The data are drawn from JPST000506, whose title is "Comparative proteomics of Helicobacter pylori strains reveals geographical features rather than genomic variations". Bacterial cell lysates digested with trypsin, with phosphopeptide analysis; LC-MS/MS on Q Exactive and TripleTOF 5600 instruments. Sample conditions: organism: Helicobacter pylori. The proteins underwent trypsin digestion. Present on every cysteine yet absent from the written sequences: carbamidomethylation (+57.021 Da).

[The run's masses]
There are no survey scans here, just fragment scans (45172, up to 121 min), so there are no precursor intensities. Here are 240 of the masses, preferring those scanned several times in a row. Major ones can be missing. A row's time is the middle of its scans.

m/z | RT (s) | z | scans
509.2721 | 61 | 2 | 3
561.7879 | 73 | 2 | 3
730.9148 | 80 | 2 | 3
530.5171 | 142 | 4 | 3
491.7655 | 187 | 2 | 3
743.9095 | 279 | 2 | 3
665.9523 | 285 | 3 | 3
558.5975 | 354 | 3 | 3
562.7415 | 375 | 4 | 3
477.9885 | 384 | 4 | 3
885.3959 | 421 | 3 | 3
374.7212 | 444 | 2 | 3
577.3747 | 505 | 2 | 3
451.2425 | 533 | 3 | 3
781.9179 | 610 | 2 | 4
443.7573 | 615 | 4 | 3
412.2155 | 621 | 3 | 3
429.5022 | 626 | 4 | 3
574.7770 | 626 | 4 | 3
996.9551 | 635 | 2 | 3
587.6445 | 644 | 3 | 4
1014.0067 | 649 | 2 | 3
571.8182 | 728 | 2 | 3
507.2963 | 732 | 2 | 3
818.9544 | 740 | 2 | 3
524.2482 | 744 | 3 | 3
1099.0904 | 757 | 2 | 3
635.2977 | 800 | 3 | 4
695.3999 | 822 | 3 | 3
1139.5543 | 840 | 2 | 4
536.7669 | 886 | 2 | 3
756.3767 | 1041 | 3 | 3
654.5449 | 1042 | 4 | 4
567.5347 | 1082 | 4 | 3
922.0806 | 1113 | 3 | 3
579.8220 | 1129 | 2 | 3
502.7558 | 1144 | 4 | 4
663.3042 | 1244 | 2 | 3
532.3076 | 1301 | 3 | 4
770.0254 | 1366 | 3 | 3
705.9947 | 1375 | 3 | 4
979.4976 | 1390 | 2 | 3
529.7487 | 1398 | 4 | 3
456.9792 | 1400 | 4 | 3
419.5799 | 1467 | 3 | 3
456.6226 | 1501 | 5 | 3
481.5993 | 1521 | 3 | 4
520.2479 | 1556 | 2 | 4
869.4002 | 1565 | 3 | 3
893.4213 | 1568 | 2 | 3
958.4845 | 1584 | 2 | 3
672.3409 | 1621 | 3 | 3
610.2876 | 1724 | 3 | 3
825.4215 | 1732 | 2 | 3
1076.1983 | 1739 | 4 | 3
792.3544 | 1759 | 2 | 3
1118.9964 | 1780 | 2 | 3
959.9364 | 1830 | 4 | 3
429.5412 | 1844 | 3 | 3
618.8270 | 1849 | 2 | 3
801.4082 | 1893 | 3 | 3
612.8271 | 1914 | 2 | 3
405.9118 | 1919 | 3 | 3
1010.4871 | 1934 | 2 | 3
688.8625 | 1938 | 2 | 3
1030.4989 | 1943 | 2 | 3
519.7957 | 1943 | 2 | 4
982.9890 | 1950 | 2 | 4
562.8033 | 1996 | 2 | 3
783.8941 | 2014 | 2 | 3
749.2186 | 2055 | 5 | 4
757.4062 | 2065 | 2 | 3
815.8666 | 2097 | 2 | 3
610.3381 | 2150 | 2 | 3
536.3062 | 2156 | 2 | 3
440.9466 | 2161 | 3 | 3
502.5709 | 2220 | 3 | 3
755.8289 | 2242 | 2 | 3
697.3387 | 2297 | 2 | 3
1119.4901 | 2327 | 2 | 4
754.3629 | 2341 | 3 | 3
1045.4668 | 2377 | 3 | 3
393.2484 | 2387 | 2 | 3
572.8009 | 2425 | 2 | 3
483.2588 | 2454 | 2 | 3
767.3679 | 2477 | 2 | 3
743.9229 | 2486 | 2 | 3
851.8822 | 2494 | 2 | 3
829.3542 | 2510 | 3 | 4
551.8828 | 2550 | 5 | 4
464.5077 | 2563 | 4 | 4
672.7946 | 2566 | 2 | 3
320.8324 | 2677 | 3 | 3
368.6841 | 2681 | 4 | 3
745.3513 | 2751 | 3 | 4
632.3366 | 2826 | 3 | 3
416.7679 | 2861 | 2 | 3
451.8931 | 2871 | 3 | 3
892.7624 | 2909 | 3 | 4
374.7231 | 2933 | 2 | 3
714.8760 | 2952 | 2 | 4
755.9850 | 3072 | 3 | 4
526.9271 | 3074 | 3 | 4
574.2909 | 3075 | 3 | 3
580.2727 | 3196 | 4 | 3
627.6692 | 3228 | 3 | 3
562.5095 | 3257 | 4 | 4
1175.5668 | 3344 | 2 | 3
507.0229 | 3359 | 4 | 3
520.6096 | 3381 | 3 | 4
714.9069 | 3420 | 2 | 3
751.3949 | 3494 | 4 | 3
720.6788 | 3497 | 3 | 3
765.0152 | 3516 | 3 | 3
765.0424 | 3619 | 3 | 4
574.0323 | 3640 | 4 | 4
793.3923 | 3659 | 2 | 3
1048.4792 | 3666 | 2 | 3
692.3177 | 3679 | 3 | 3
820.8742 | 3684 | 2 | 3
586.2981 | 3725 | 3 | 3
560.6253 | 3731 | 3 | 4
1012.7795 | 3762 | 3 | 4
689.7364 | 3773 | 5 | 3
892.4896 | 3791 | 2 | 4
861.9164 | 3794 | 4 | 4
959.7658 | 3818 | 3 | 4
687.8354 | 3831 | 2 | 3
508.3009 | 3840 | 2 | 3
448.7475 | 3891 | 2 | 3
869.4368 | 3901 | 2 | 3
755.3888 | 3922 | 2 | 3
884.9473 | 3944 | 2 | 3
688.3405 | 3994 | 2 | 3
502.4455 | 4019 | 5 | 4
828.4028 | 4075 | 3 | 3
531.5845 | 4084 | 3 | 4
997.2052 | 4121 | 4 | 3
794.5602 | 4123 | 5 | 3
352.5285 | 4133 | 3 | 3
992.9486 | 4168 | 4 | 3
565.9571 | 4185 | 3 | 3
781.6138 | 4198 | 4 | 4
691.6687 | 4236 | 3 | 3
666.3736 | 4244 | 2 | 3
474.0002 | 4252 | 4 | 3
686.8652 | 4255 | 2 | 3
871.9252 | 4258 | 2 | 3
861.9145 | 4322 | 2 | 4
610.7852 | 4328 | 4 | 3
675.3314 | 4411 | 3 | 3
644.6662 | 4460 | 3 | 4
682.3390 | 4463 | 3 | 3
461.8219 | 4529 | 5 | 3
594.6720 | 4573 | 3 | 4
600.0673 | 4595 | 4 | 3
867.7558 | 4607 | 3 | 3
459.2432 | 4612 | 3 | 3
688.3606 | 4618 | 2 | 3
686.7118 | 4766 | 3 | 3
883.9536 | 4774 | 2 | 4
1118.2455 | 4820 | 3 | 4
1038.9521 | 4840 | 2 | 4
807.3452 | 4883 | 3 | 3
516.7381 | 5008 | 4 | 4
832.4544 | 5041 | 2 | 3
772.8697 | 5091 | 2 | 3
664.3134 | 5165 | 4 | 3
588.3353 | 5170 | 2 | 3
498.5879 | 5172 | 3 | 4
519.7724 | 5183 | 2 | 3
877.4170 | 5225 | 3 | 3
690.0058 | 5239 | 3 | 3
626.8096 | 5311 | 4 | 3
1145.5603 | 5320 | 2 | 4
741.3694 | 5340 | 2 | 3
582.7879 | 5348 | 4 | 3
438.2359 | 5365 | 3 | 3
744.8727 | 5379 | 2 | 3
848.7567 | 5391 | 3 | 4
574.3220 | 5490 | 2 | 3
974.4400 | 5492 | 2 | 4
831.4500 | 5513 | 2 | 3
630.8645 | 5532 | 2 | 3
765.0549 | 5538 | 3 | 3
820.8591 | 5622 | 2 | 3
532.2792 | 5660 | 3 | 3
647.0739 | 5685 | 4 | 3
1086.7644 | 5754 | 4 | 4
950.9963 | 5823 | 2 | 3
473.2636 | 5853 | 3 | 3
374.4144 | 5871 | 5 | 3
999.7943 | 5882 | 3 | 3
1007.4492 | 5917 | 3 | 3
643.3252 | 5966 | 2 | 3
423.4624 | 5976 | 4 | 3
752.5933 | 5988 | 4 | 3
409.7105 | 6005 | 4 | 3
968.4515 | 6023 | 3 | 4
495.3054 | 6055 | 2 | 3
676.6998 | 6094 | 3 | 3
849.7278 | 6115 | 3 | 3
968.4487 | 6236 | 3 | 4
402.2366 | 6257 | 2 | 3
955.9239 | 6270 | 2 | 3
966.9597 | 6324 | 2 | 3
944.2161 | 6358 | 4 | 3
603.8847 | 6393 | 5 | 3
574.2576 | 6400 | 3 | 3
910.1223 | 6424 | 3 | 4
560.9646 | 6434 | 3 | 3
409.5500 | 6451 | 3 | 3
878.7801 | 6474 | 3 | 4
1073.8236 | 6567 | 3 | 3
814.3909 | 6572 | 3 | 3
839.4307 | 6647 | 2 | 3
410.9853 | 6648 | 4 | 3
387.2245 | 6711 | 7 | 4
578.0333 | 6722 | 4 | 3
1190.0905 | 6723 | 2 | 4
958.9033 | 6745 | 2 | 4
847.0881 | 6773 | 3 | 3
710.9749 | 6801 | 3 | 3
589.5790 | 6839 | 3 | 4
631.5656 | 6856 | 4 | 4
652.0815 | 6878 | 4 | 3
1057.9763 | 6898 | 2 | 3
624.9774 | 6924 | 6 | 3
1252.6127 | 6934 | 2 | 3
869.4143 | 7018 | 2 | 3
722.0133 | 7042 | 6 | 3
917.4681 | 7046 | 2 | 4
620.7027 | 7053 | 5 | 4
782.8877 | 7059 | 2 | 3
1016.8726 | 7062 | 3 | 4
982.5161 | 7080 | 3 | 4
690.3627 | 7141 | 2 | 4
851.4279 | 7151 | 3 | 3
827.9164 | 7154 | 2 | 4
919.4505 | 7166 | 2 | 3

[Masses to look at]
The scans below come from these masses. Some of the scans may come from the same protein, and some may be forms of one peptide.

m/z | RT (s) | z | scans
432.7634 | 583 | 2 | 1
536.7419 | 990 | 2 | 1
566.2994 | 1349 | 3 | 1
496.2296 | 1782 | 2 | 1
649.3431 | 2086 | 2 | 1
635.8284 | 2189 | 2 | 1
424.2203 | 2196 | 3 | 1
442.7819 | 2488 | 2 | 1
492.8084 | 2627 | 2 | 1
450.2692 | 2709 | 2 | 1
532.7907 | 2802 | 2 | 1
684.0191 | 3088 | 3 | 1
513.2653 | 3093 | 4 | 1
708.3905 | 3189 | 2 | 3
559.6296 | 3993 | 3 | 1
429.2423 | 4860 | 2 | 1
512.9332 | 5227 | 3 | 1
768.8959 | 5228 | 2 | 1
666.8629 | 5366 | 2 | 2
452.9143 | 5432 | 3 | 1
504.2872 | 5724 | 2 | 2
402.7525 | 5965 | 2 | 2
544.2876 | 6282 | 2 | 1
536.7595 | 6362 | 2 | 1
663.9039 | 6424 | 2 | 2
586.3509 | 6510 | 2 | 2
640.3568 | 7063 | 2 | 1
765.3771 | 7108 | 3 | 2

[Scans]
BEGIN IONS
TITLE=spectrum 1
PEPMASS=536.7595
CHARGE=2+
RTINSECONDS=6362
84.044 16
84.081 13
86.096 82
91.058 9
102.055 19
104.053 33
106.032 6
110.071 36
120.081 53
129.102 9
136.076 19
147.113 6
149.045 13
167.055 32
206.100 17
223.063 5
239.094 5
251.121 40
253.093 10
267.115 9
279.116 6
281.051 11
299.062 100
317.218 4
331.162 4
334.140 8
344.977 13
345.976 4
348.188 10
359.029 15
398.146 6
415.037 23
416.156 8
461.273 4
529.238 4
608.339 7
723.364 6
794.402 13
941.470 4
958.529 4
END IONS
Shortlist: {"MFADFLNSK": 0.99}
What each peak is:
  84.081 imm(K-NH3)
  86.096 imm(L/I)
  104.053 imm(M)
  120.081 imm(F)
  129.102 y1-H2O+
  147.113 y1+
  251.121 a2+
  279.116 b2+
  331.162 y3-NH3+
  334.140 internal FAD
  348.188 y3+
  461.273 y4+
  608.339 y5+
  723.364 y6+
  794.402 y7+
  941.470 y8+

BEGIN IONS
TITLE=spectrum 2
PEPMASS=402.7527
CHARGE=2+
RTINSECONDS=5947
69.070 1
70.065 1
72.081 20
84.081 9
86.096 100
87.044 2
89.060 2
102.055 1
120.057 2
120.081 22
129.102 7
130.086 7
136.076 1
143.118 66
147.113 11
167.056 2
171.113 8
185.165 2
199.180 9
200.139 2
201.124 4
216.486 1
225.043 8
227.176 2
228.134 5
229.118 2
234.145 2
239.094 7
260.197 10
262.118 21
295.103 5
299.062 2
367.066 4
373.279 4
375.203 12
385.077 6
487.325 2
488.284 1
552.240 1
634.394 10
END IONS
Shortlist: {"GLFNIIK": 0.80}
What each peak is:
  84.081 imm(K-NH3)
  86.096 imm(L/I)
  120.081 imm(F)
  129.102 y1-H2O+
  130.086 y1-NH3+
  143.118 a2+
  147.113 y1+
  171.113 b2+
  199.180 internal II-CO
  200.139 internal NI-CO
  227.176 internal II
  228.134 internal NI
  260.197 y2+
  262.118 internal FN
  373.279 y3+
  375.203 internal LFN
  487.325 y4+
  488.284 internal LFNI
  634.394 y5+

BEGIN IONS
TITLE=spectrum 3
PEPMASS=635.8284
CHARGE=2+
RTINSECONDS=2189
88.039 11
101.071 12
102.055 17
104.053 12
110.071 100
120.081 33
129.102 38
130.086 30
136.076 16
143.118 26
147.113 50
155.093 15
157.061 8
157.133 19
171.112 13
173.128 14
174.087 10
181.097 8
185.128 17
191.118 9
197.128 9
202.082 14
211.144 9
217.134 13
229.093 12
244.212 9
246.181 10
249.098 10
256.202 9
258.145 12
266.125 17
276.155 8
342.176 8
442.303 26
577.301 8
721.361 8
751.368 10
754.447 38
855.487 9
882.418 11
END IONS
Shortlist: {"HQDLSLGMLEK": 0.99}
What each peak is:
  88.039 imm(D)
  101.071 imm(Q)
  102.055 imm(E)
  104.053 imm(M)
  110.071 imm(H)
  129.102 y1-H2O+
  130.086 y1-NH3+
  147.113 y1+
  249.098 b2-NH3+
  258.145 y2-H2O+
  266.125 b2+
  276.155 y2+
  577.301 y5+
  751.368 b7+
  882.418 b8+

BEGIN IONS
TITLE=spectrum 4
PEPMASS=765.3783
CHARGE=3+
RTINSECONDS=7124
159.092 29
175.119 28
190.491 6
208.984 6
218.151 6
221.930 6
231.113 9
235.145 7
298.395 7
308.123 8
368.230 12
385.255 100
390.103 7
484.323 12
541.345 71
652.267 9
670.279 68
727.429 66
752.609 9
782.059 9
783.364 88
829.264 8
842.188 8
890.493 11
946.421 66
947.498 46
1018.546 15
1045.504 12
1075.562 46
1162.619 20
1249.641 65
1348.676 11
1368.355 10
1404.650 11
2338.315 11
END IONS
Shortlist: {"HSDTTQIYVSSGAGYWGVPLR": 0.99}
What each peak is:
  159.092 imm(W)
  175.119 y1+
  368.230 y3-NH3+
  385.255 y3+
  484.323 y4+
  541.345 y5+
  652.267 b6-H2O+
  670.279 b6+
  727.429 y6+
  783.364 b7+
  890.493 y7+
  946.421 b8+
  947.498 y8+
  1018.546 y9+
  1045.504 b9+
  1075.562 y10+
  1162.619 y11+
  1249.641 y12+
  1348.676 y13+
  1404.650 b14+

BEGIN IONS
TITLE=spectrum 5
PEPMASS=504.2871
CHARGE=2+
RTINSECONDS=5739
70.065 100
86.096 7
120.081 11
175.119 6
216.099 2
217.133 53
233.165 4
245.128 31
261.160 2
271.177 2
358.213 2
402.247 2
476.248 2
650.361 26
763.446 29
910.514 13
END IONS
Shortlist: {"PFIFTNIR": 0.85}
What each peak is:
  70.065 imm(P)
  86.096 imm(L/I)
  120.081 imm(F)
  175.119 y1+
  216.099 internal TN
  217.133 a2+
  233.165 internal FI-CO
  245.128 b2+
  261.160 internal FI
  271.177 y2-NH3+
  358.213 b3+
  402.247 y3+
  476.248 internal IFTN
  650.361 y5+
  763.446 y6+
  910.514 y7+

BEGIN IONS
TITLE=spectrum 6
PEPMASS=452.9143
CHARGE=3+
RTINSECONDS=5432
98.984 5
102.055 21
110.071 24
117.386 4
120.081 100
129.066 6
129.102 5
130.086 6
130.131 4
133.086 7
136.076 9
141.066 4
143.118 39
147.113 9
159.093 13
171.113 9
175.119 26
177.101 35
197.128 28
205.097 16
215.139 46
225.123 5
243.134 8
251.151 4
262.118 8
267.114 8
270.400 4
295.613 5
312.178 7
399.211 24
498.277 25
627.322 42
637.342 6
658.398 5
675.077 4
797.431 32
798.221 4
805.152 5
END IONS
Shortlist: {"ELLGFGIEVSHR": 0.99}
What each peak is:
  102.055 a1+
  110.071 imm(H)
  120.081 imm(F)
  143.118 internal LG-CO
  171.113 internal LG
  175.119 y1+
  177.101 internal GF-CO
  205.097 internal GF
  215.139 a2+
  225.123 b2-H2O+
  243.134 b2+
  262.118 internal GFG
  312.178 y2+
  399.211 y3+
  498.277 y4+
  627.322 y5+
  797.431 y7+

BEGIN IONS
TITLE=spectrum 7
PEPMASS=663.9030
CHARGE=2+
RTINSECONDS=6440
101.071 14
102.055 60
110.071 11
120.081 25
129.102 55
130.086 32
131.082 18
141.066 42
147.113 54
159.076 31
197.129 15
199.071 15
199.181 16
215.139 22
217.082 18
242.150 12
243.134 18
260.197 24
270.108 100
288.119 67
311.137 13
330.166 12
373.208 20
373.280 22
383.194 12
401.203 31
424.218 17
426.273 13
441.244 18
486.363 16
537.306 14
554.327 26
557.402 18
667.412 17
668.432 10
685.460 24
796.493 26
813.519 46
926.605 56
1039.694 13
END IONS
Shortlist: {"ASEIIQQALLIK": 0.99}
What each peak is:
  101.071 imm(Q)
  102.055 imm(E)
  129.102 y1-H2O+
  130.086 y1-NH3+
  131.082 a2+
  141.066 b2-H2O+
  147.113 y1+
  159.076 b2+
  199.071 internal SE-H2O
  215.139 internal EI-CO
  217.082 internal SE
  242.150 internal IQ
  243.134 internal EI
  260.197 y2+
  270.108 b3-H2O+
  288.119 b3+
  330.166 internal SEI
  373.208 a4+
  373.280 y3+
  383.194 b4-H2O+
  401.203 b4+
  426.273 internal QALL
  441.244 internal IQQA
  486.363 y4+
  557.402 y5+
  668.432 y6-NH3+
  685.460 y6+
  796.493 y7-NH3+
  813.519 y7+
  926.605 y8+
  1039.694 y9+

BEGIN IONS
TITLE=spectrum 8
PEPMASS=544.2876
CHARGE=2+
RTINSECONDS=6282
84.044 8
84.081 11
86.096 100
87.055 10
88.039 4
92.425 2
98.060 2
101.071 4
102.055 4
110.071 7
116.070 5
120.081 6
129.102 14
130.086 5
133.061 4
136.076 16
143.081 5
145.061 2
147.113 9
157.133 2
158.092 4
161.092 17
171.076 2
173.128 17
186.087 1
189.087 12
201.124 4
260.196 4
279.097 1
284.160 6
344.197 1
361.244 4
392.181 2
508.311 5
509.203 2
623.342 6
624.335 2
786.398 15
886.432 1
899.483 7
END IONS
Shortlist: {"TSIYDFTLK": 0.99}
What each peak is:
  84.081 imm(K-NH3)
  86.096 imm(L/I)
  88.039 imm(D)
  120.081 imm(F)
  129.102 y1-H2O+
  130.086 y1-NH3+
  136.076 imm(Y)
  147.113 y1+
  161.092 a2+
  171.076 b2-H2O+
  173.128 internal SI-CO
  189.087 b2+
  201.124 internal SI
  260.196 y2+
  279.097 internal YD
  284.160 b3-H2O+
  361.244 y3+
  392.181 internal IYD
  508.311 y4+
  623.342 y5+
  786.398 y6+
  899.483 y7+

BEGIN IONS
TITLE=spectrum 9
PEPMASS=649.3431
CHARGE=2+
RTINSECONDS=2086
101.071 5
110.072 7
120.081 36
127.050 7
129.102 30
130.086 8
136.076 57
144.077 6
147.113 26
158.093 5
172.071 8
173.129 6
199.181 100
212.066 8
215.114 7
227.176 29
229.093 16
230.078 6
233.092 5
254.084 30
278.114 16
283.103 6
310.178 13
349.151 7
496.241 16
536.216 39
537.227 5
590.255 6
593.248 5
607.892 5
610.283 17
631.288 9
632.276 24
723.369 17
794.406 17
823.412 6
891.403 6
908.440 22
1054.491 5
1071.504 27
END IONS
Shortlist: {"LIYNALNGEYK": 0.99}
What each peak is:
  129.102 y1-H2O+
  130.086 y1-NH3+
  136.076 imm(Y)
  144.077 internal NG-CO
  147.113 y1+
  172.071 internal NG
  199.181 a2+
  227.176 b2+
  278.114 internal YN
  310.178 y2+
  349.151 internal YNA
  496.241 y4+
  610.283 y5+
  723.369 y6+
  794.406 y7+
  908.440 y8+
  1054.491 y9-NH3+
  1071.504 y9+

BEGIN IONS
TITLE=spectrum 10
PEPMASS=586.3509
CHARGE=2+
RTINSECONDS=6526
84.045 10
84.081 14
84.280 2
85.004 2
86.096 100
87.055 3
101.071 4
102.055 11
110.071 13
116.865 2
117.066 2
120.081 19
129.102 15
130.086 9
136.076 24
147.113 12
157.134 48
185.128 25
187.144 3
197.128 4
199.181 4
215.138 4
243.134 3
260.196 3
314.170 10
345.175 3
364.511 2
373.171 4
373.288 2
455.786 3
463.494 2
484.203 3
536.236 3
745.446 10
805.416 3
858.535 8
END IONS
Shortlist: {"AIEIGSDLIIK": 0.99}
What each peak is:
  84.045 imm(E-H2O)
  84.081 imm(K-NH3)
  86.096 imm(L/I)
  102.055 imm(E)
  129.102 y1-H2O+
  130.086 y1-NH3+
  147.113 y1+
  157.134 a2+
  185.128 b2+
  215.138 internal IE-CO
  243.134 internal IE
  260.196 y2+
  314.170 b3+
  373.171 internal IGSD
  745.446 y7+
  858.535 y8+

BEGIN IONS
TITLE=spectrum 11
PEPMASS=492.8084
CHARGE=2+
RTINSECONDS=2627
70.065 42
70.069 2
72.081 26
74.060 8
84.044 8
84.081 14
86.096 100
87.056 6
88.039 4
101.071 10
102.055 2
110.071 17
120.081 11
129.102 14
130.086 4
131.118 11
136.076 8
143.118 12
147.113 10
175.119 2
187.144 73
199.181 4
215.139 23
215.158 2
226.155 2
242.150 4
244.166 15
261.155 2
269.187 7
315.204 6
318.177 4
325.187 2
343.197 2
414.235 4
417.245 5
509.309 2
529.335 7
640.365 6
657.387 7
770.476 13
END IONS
Shortlist: {"TLLQTLAPK": 0.99}
What each peak is:
  70.065 imm(P)
  74.060 a1+
  84.044 imm(Q-NH3)
  84.081 imm(K-NH3)
  86.096 imm(L/I)
  101.071 imm(Q)
  129.102 y1-H2O+
  130.086 y1-NH3+
  147.113 y1+
  187.144 a2+
  215.139 b2+
  226.155 y2-H2O+
  242.150 internal LQ
  244.166 y2+
  315.204 y3+
  325.187 internal LQT-H2O
  343.197 internal LQT
  414.235 internal QTLA
  529.335 y5+
  640.365 y6-NH3+
  657.387 y6+
  770.476 y7+

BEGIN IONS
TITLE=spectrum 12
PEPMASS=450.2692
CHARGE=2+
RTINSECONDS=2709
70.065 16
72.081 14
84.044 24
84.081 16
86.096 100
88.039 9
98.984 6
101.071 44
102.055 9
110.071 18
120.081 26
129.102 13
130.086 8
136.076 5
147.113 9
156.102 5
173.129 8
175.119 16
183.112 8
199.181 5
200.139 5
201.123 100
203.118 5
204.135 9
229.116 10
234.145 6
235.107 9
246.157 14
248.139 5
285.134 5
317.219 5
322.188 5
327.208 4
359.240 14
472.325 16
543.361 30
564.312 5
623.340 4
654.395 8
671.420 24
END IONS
Shortlist: {"DIQALIAR": 0.99}
What each peak is:
  84.044 imm(Q-NH3)
  86.096 imm(L/I)
  88.039 a1+
  101.071 imm(Q)
  175.119 y1+
  201.123 a2+
  229.116 b2+
  246.157 y2+
  359.240 y3+
  472.325 y4+
  543.361 y5+
  671.420 y6+

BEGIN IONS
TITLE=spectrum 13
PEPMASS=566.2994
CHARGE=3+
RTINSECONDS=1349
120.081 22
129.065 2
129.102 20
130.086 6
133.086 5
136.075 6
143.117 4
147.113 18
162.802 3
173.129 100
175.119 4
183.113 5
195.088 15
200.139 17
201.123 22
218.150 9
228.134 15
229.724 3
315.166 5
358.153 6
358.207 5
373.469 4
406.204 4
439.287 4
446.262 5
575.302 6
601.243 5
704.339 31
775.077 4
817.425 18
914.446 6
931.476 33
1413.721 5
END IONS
Shortlist: no reliable match
Several fragments fit a peptide of similar m/z: SLNIEEDIAK [z=2] - y1+ 147.113, b2+ 201.123, y2+ 218.150, b3+ 315.166, y4+ 446.262, y5+ 575.302, y7+ 817.425, b8+ 914.446, y8+ 931.476

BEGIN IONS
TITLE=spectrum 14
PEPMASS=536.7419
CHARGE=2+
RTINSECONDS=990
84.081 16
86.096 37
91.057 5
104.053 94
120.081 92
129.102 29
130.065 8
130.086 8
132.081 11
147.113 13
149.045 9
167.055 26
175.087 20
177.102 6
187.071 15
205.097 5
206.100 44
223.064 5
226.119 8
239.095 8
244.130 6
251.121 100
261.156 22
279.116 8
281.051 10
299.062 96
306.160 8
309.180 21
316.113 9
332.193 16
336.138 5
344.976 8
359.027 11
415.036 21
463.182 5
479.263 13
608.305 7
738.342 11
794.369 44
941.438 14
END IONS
Shortlist: {"MFGEEFANK": 0.99}
What each peak is:
  84.081 imm(K-NH3)
  104.053 imm(M)
  120.081 imm(F)
  129.102 y1-H2O+
  130.086 y1-NH3+
  147.113 y1+
  177.102 internal FG-CO
  187.071 internal GE
  205.097 internal FG
  244.130 y2-NH3+
  251.121 a2+
  261.156 y2+
  279.116 b2+
  316.113 internal GEE
  332.193 y3+
  336.138 b3+
  463.182 internal FGEE
  479.263 y4+
  608.305 y5+
  794.369 y7+
  941.438 y8+

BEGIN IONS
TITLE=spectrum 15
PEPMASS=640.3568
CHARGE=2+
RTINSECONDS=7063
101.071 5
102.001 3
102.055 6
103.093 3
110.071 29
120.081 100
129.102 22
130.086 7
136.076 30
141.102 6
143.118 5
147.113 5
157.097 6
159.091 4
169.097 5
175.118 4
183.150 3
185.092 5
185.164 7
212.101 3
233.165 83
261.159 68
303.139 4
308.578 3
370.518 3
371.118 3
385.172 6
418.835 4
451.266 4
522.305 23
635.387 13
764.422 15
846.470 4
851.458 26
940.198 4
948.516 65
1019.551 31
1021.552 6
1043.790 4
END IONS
Shortlist: {"FLAPSEIAYLR": 0.90, "FLAPSEIAYIR": 0.10}
The I/L forms fit the peaks equally well.
What each peak is (top candidate):
  102.055 imm(E)
  120.081 imm(F)
  136.076 imm(Y)
  141.102 internal AP-CO
  157.097 internal PS-CO
  169.097 internal AP
  175.118 y1+
  185.092 internal PS
  233.165 a2+
  261.159 b2+
  385.172 internal APSE
  451.266 y3+
  522.305 y4+
  635.387 y5+
  764.422 y6+
  851.458 y7+
  948.516 y8+
  1019.551 y9+

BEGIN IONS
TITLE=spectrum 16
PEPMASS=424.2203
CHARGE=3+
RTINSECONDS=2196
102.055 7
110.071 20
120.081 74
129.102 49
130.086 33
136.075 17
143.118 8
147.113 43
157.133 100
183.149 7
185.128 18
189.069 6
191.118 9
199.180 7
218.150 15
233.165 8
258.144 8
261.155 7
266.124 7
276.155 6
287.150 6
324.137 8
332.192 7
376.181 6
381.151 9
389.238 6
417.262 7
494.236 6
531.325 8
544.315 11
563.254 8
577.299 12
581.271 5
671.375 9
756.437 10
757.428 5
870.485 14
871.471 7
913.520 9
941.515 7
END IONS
Same neutral mass as scan 3, in a different charge state and at about the same time. Shared peaks include scan 3's b2+, y1+, y2+ and y5+.
Shortlist: {"HQDLSLGMLEK": 0.99}
What each peak is:
  102.055 imm(E)
  110.071 imm(H)
  129.102 y1-H2O+
  130.086 y1-NH3+
  147.113 y1+
  258.144 y2-H2O+
  266.124 b2+
  276.155 y2+
  381.151 b3+
  389.238 y3+
  494.236 b4+
  563.254 b5-H2O+
  577.299 y5+
  581.271 b5+

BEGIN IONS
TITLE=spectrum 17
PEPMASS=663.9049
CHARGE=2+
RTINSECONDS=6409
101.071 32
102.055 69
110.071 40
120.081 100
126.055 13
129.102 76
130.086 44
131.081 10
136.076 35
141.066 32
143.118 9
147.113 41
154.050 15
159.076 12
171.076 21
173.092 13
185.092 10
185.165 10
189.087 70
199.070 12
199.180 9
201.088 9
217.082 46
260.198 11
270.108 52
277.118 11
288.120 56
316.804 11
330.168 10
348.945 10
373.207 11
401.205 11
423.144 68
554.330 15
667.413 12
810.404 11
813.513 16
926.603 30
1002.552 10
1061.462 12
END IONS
Same precursor as scan 7. Shared peaks include that scan's b2+, b3+, b4+, y1+, y2+, y7+ and y8+.
Shortlist: {"ASEIIQQALLIK": 0.99}
What each peak is:
  101.071 imm(Q)
  102.055 imm(E)
  129.102 y1-H2O+
  130.086 y1-NH3+
  131.081 a2+
  141.066 b2-H2O+
  147.113 y1+
  159.076 b2+
  260.198 y2+
  270.108 b3-H2O+
  288.120 b3+
  330.168 internal SEI
  373.207 a4+
  401.205 b4+
  813.513 y7+
  926.603 y8+

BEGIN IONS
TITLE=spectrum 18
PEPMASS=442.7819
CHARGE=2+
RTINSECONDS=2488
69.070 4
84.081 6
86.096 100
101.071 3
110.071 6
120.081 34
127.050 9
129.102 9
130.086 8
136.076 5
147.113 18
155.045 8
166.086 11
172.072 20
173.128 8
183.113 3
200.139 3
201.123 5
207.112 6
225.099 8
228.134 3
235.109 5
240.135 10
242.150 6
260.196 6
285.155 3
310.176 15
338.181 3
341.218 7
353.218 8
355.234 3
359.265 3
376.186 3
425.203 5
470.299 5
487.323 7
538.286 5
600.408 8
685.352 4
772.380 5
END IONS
Shortlist: {"GNLLQVIK": 0.99}
What each peak is:
  84.081 imm(K-NH3)
  86.096 imm(L/I)
  101.071 imm(Q)
  129.102 y1-H2O+
  130.086 y1-NH3+
  147.113 y1+
  155.045 b2-NH3+
  172.072 b2+
  200.139 internal NL-CO
  228.134 internal NL
  242.150 internal LQ
  260.196 y2+
  285.155 b3+
  341.218 internal NLL
  355.234 internal LLQ
  359.265 y3+
  470.299 y4-NH3+
  487.323 y4+
  600.408 y5+

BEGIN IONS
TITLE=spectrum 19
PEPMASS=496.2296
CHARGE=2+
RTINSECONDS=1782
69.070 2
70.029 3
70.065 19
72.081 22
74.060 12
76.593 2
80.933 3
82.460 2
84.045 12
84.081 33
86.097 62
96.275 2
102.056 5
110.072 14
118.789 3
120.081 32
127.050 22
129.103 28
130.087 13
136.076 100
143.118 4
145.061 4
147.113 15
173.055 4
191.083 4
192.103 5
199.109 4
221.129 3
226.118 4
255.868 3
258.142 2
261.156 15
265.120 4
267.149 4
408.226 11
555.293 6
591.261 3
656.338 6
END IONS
Shortlist: {"GDYTFFNK": 0.99}
What each peak is:
  74.060 imm(T)
  84.081 imm(K-NH3)
  120.081 imm(F)
  129.103 y1-H2O+
  130.087 y1-NH3+
  136.076 imm(Y)
  145.061 a2+
  147.113 y1+
  173.055 b2+
  261.156 y2+
  265.120 internal YT
  408.226 y3+
  555.293 y4+
  656.338 y5+

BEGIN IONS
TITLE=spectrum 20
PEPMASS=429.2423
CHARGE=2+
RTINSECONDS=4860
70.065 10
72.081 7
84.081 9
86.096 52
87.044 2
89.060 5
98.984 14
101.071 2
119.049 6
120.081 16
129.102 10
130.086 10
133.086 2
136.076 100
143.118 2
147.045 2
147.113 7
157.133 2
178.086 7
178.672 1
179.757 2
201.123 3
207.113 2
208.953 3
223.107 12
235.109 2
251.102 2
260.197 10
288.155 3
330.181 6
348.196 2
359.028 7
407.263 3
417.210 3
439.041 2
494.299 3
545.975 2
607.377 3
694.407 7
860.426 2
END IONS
Shortlist: {"YSLSFLK": 0.99}
What each peak is:
  84.081 imm(K-NH3)
  86.096 imm(L/I)
  120.081 imm(F)
  129.102 y1-H2O+
  130.086 y1-NH3+
  136.076 imm(Y)
  147.113 y1+
  201.123 internal SL
  207.113 internal SF-CO
  223.107 a2+
  235.109 internal SF
  251.102 b2+
  260.197 y2+
  288.155 internal SLS
  407.263 y3+
  494.299 y4+
  607.377 y5+
  694.407 y6+

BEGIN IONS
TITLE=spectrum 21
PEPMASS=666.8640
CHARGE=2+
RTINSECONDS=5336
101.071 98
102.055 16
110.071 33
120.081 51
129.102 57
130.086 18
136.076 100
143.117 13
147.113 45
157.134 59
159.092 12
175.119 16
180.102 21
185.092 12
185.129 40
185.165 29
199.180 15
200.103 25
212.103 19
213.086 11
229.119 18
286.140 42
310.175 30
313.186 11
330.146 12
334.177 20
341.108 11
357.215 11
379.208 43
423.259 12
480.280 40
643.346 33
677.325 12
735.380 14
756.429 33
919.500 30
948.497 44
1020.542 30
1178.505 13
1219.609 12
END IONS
Shortlist: {"LAQTYLYGLYK": 0.99}
What each peak is:
  101.071 imm(Q)
  129.102 y1-H2O+
  130.086 y1-NH3+
  136.076 imm(Y)
  147.113 y1+
  157.134 a2+
  185.129 b2+
  200.103 internal AQ
  310.175 y2+
  313.186 b3+
  334.177 internal LYG
  423.259 y3+
  480.280 y4+
  643.346 y5+
  756.429 y6+
  919.500 y7+
  1020.542 y8+

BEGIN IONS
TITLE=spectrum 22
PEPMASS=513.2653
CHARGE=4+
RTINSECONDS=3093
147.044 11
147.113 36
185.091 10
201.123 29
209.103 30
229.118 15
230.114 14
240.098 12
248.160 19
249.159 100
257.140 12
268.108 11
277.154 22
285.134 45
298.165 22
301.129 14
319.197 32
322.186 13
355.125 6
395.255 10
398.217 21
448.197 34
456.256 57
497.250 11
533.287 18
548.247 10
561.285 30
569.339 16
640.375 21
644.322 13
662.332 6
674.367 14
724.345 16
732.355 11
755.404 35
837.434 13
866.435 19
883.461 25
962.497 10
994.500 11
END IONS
Shortlist: {"YLFHYLTTQQDAIHATK": 0.99}
What each peak is:
  147.113 y1+
  209.103 internal HA
  230.114 internal TQ
  248.160 y2+
  249.159 a2+
  257.140 internal FH-CO
  277.154 b2+
  285.134 internal FH
  301.129 internal HY
  319.197 y3+
  322.186 internal AIH
  398.217 internal LFH
  448.197 internal FHY
  456.256 y4+
  533.287 a4+
  561.285 b4+
  569.339 y5+
  640.375 y6+
  724.345 b5+
  732.355 b12-H2O++
  755.404 y7+
  837.434 b6+
  866.435 b14++
  883.461 y8+
  994.500 y9-NH3+

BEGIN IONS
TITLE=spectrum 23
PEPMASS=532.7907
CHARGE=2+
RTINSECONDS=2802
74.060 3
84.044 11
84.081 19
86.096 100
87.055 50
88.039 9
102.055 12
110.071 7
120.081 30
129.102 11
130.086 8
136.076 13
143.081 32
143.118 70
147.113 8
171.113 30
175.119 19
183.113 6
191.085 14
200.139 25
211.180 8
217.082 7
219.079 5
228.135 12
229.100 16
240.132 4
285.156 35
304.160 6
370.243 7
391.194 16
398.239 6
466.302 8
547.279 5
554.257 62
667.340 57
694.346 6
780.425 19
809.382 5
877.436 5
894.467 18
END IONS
Shortlist: {"GLNLLYSER": 0.99}
What each peak is:
  84.044 imm(E-H2O)
  86.096 imm(L/I)
  87.055 imm(N)
  102.055 imm(E)
  136.076 imm(Y)
  143.118 a2+
  171.113 b2+
  175.119 y1+
  200.139 internal LN-CO
  217.082 internal SE
  228.135 internal LN
  285.156 b3+
  304.160 y2+
  370.243 a4+
  391.194 y3+
  398.239 b4+
  554.257 y4+
  667.340 y5+
  780.425 y6+
  877.436 y7-NH3+
  894.467 y7+

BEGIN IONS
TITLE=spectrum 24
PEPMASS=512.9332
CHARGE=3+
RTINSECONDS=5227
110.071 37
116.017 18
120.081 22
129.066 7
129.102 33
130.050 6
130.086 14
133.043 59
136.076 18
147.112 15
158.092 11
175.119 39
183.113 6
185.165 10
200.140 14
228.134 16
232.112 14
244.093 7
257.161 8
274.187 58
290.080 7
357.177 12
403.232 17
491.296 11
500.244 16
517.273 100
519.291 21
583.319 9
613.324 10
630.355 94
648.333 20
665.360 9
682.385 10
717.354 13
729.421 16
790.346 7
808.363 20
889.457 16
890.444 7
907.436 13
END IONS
Shortlist: {"KYNIECVLNEVR": 0.99}
What each peak is:
  133.043 imm(C(cam))
  136.076 imm(Y)
  158.092 y1-NH3+
  175.119 y1+
  200.140 internal NI-CO
  228.134 internal NI
  244.093 internal NE
  257.161 y2-NH3+
  274.187 y2+
  290.080 internal EC
  357.177 internal NIE
  403.232 y3+
  491.296 a4+
  500.244 y4-NH3+
  517.273 y4+
  519.291 b4+
  613.324 y5-NH3+
  630.355 y5+
  648.333 b5+
  729.421 y6+
  790.346 b6-H2O+
  808.363 b6+
  889.457 y7+
  907.436 b7+

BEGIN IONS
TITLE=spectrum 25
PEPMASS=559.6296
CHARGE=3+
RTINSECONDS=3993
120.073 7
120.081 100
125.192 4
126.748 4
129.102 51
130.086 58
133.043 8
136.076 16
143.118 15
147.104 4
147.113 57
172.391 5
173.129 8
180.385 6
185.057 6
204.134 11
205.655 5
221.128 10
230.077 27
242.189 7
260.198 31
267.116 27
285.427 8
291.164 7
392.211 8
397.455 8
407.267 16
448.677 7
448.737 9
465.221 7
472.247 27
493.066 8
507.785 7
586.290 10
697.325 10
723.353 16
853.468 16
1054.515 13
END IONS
Shortlist: {"SLRDNHTFEAVFLK": 0.99}
What each peak is:
  120.081 imm(F)
  129.102 y1-H2O+
  130.086 y1-NH3+
  147.113 y1+
  173.129 a2+
  204.134 y3++
  230.077 internal DN
  260.198 y2+
  407.267 y3+
  472.247 b4+
  586.290 b5+
  723.353 b6+
  853.468 y7+

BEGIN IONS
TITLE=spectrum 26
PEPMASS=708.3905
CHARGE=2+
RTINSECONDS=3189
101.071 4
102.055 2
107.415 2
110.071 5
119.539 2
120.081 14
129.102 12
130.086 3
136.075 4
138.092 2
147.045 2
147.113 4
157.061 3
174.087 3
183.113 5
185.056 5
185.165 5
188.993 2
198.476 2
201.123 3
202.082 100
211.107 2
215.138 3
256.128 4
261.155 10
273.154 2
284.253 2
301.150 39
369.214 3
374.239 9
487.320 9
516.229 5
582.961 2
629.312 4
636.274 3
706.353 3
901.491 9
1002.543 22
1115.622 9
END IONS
Shortlist: {"SNVITGDEIILNK": 0.99}
What each peak is:
  102.055 imm(E)
  129.102 y1-H2O+
  130.086 y1-NH3+
  147.113 y1+
  174.087 a2+
  185.056 b2-NH3+
  202.082 b2+
  215.138 internal IT
  261.155 y2+
  273.154 a3+
  301.150 b3+
  374.239 y3+
  487.320 y4+
  901.491 y8+
  1002.543 y9+
  1115.622 y10+

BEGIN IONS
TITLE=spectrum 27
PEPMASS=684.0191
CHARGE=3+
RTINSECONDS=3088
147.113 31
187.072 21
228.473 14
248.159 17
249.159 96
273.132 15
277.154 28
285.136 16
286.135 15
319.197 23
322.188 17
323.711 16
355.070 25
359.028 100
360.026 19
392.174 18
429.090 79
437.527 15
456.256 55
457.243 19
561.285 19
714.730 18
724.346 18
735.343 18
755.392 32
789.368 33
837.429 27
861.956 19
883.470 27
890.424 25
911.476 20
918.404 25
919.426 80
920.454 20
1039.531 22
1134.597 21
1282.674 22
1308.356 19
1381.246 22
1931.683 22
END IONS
Same neutral mass as scan 22, in a different charge state and at about the same time. Shared peaks include that scan's b4+, b5+, b6+, y1+, y2+, y3+, y4+ and y8+.
Shortlist: {"YLFHYLTTQQDAIHATK": 0.99}
What each peak is:
  147.113 y1+
  248.159 y2+
  249.159 a2+
  277.154 b2+
  319.197 y3+
  322.188 internal AIH
  456.256 y4+
  561.285 b4+
  724.346 b5+
  837.429 b6+
  883.470 y8+
  920.454 b7-H2O+
  1039.531 b8+

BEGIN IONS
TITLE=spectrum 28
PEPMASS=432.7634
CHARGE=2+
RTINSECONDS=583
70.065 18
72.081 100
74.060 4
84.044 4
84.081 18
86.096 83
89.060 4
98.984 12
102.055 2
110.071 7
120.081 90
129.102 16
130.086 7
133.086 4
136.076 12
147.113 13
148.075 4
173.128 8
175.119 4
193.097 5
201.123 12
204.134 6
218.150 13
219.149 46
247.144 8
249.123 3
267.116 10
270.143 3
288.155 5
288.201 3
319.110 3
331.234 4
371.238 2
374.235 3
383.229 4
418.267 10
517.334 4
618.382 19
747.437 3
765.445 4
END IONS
Shortlist: {"VFTVSLAK": 0.99}
What each peak is:
  72.081 imm(V)
  74.060 imm(T)
  84.081 imm(K-NH3)
  86.096 imm(L/I)
  120.081 imm(F)
  129.102 y1-H2O+
  130.086 y1-NH3+
  147.113 y1+
  201.123 y2-NH3+
  218.150 y2+
  219.149 a2+
  247.144 b2+
  249.123 internal FT
  270.143 internal TVS-H2O
  288.155 internal TVS
  331.234 y3+
  383.229 y7++
  418.267 y4+
  517.334 y5+
  618.382 y6+
  747.437 y7-H2O+
  765.445 y7+

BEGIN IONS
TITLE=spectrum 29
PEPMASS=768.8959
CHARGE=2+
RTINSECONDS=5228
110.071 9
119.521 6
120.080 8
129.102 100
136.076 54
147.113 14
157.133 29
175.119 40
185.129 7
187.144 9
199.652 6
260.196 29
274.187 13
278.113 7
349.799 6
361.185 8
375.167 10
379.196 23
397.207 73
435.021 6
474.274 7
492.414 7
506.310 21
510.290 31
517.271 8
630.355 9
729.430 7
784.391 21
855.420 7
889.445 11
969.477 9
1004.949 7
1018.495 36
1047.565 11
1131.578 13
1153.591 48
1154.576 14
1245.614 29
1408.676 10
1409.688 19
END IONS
The same neutral mass as scan 24, at another charge and at about the same time. The peaks in common include scan 24's y1+, y2+, y4+, y5+, y6+ and y7+.
Shortlist: {"KYNIECVLNEVR": 0.99}
What each peak is:
  136.076 imm(Y)
  175.119 y1+
  274.187 y2+
  517.271 y4+
  630.355 y5+
  729.430 y6+
  889.445 y7+
  1018.495 y8+
  1131.578 y9+
  1245.614 y10+
  1408.676 y11+

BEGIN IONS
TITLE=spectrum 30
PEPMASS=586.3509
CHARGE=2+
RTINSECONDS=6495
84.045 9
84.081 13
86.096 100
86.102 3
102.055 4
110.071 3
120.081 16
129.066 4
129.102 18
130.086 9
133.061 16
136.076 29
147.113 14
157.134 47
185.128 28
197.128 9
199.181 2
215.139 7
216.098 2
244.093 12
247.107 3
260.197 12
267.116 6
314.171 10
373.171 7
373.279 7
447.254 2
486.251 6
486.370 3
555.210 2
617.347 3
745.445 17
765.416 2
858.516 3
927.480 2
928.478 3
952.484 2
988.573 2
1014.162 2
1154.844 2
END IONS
The same precursor as scan 10. Recurring here: scan 10's b2+, b3+, y1+, y2+ and y7+.
Shortlist: {"AIEIGSDLIIK": 0.99}
What each peak is:
  84.045 imm(E-H2O)
  84.081 imm(K-NH3)
  86.096 imm(L/I)
  102.055 imm(E)
  129.102 y1-H2O+
  130.086 y1-NH3+
  147.113 y1+
  157.134 a2+
  185.128 b2+
  260.197 y2+
  314.171 b3+
  373.171 internal IGSD
  373.279 y3+
  486.370 y4+
  745.445 y7+

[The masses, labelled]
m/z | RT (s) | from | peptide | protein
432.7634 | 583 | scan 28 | VFTVSLAK | SAM-dependent methyltransferase (A0ABD6QVW5)
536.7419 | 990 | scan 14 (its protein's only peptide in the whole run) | MFGEEFANK | Putative inner membrane protein (A0A1V3AKG3) (rests on one peptide)
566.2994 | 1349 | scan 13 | no label | -
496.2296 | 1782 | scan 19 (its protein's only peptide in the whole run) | GDYTFFNK | Outer membrane protein (A0ABD7CDY8) (rests on one peptide)
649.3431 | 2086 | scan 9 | LIYNALNGEYK | lptA
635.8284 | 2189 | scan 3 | HQDLSLGMLEK | DNA polymerase III subunit epsilon (A0AAE5P2K8)
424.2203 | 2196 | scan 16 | HQDLSLGMLEK | DNA polymerase III subunit epsilon (A0AAE5P2K8)
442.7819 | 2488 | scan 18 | GNLLQVIK | pyrH
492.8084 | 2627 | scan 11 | TLLQTLAPK | Restriction endonuclease subunit S (A0A7Z6YCE6)
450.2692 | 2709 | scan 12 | DIQALIAR | DNA polymerase III subunit epsilon (A0AAE5P2K8)
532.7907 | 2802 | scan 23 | GLNLLYSER | SAM-dependent methyltransferase (A0ABD6QVW5)
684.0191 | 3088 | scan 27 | YLFHYLTTQQDAIHATK | Restriction endonuclease subunit S (A0A7Z6YCE6)
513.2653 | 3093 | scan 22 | YLFHYLTTQQDAIHATK | Restriction endonuclease subunit S (A0A7Z6YCE6)
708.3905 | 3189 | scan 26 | SNVITGDEIILNK | lptA
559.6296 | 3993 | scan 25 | SLRDNHTFEAVFLK | a variant or close relative of rlmN
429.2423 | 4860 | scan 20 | YSLSFLK | DNA polymerase III subunit epsilon (A0AAE5P2K8)
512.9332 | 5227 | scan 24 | KYNIECVLNEVR | rlmN
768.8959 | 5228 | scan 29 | KYNIECVLNEVR | rlmN
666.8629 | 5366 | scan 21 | LAQTYLYGLYK | Metallophosphoesterase (A0A7K1NYU0)
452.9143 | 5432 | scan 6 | ELLGFGIEVSHR | DNA polymerase III subunit epsilon (A0AAE5P2K8)
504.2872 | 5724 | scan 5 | PFIFTNIR | -
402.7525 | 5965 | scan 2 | GLFNIIK (uncertain) | DNA polymerase III subunit epsilon (A0AAE5P2K8), if the peptide is right
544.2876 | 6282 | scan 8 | TSIYDFTLK | a variant or close relative of rlmN
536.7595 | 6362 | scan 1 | MFADFLNSK | rlmN
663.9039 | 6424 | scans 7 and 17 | ASEIIQQALLIK | rlmN
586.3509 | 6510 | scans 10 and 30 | AIEIGSDLIIK | pyrH
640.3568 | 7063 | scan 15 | FLAPSEIAYLR | Metallophosphoesterase (A0A7K1NYU0) (or a close relative)
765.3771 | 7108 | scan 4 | HSDTTQIYVSSGAGYWGVPLR | Metallophosphoesterase (A0A7K1NYU0)

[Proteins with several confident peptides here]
- Scans 1, 7, 8, 17, 24, 25 and 29: 5 peptides of Dual-specificity RNA methyltransferase RlmN (rlmN, O25970) or of its close relatives.
- Scans 3, 6, 12, 16 and 20: 4 peptides of DNA polymerase III subunit epsilon (BB406_00550, A0AAE5P2K8). These scans cover residues 9-16, 19-29 and 197-215 of its 287 residues. Scan 2 may belong here too.
- Scans 4, 15 and 21: 3 peptides of Metallophosphoesterase (F7218_01505, A0A7K1NYU0). These scans cover residues 321-363 of its 370 residues. 1 of the peptides could also come from a close relative.
- Scans 9 and 26: 2 peptides of Lipopolysaccharide transport periplasmic protein LptA (lptA, A0ABD6HIC8). These scans cover residues 108-118 and 131-143 of its 185 residues.
- Scans 10, 18 and 30: 2 peptides of Uridylate kinase (pyrH, P56106). These scans cover residues 152-162 and 223-230 of its 240 residues.
- Scans 11, 22 and 27: 2 peptides of Restriction endonuclease subunit S (EGV97_09515, A0A7Z6YCE6). These scans cover residues 128-136 and 226-242 of its 313 residues.
- Scans 23 and 28: 2 peptides of SAM-dependent methyltransferase (B0X56_06810, A0ABD6QVW5). These scans cover residues 156-164 and 215-222 of its 320 residues.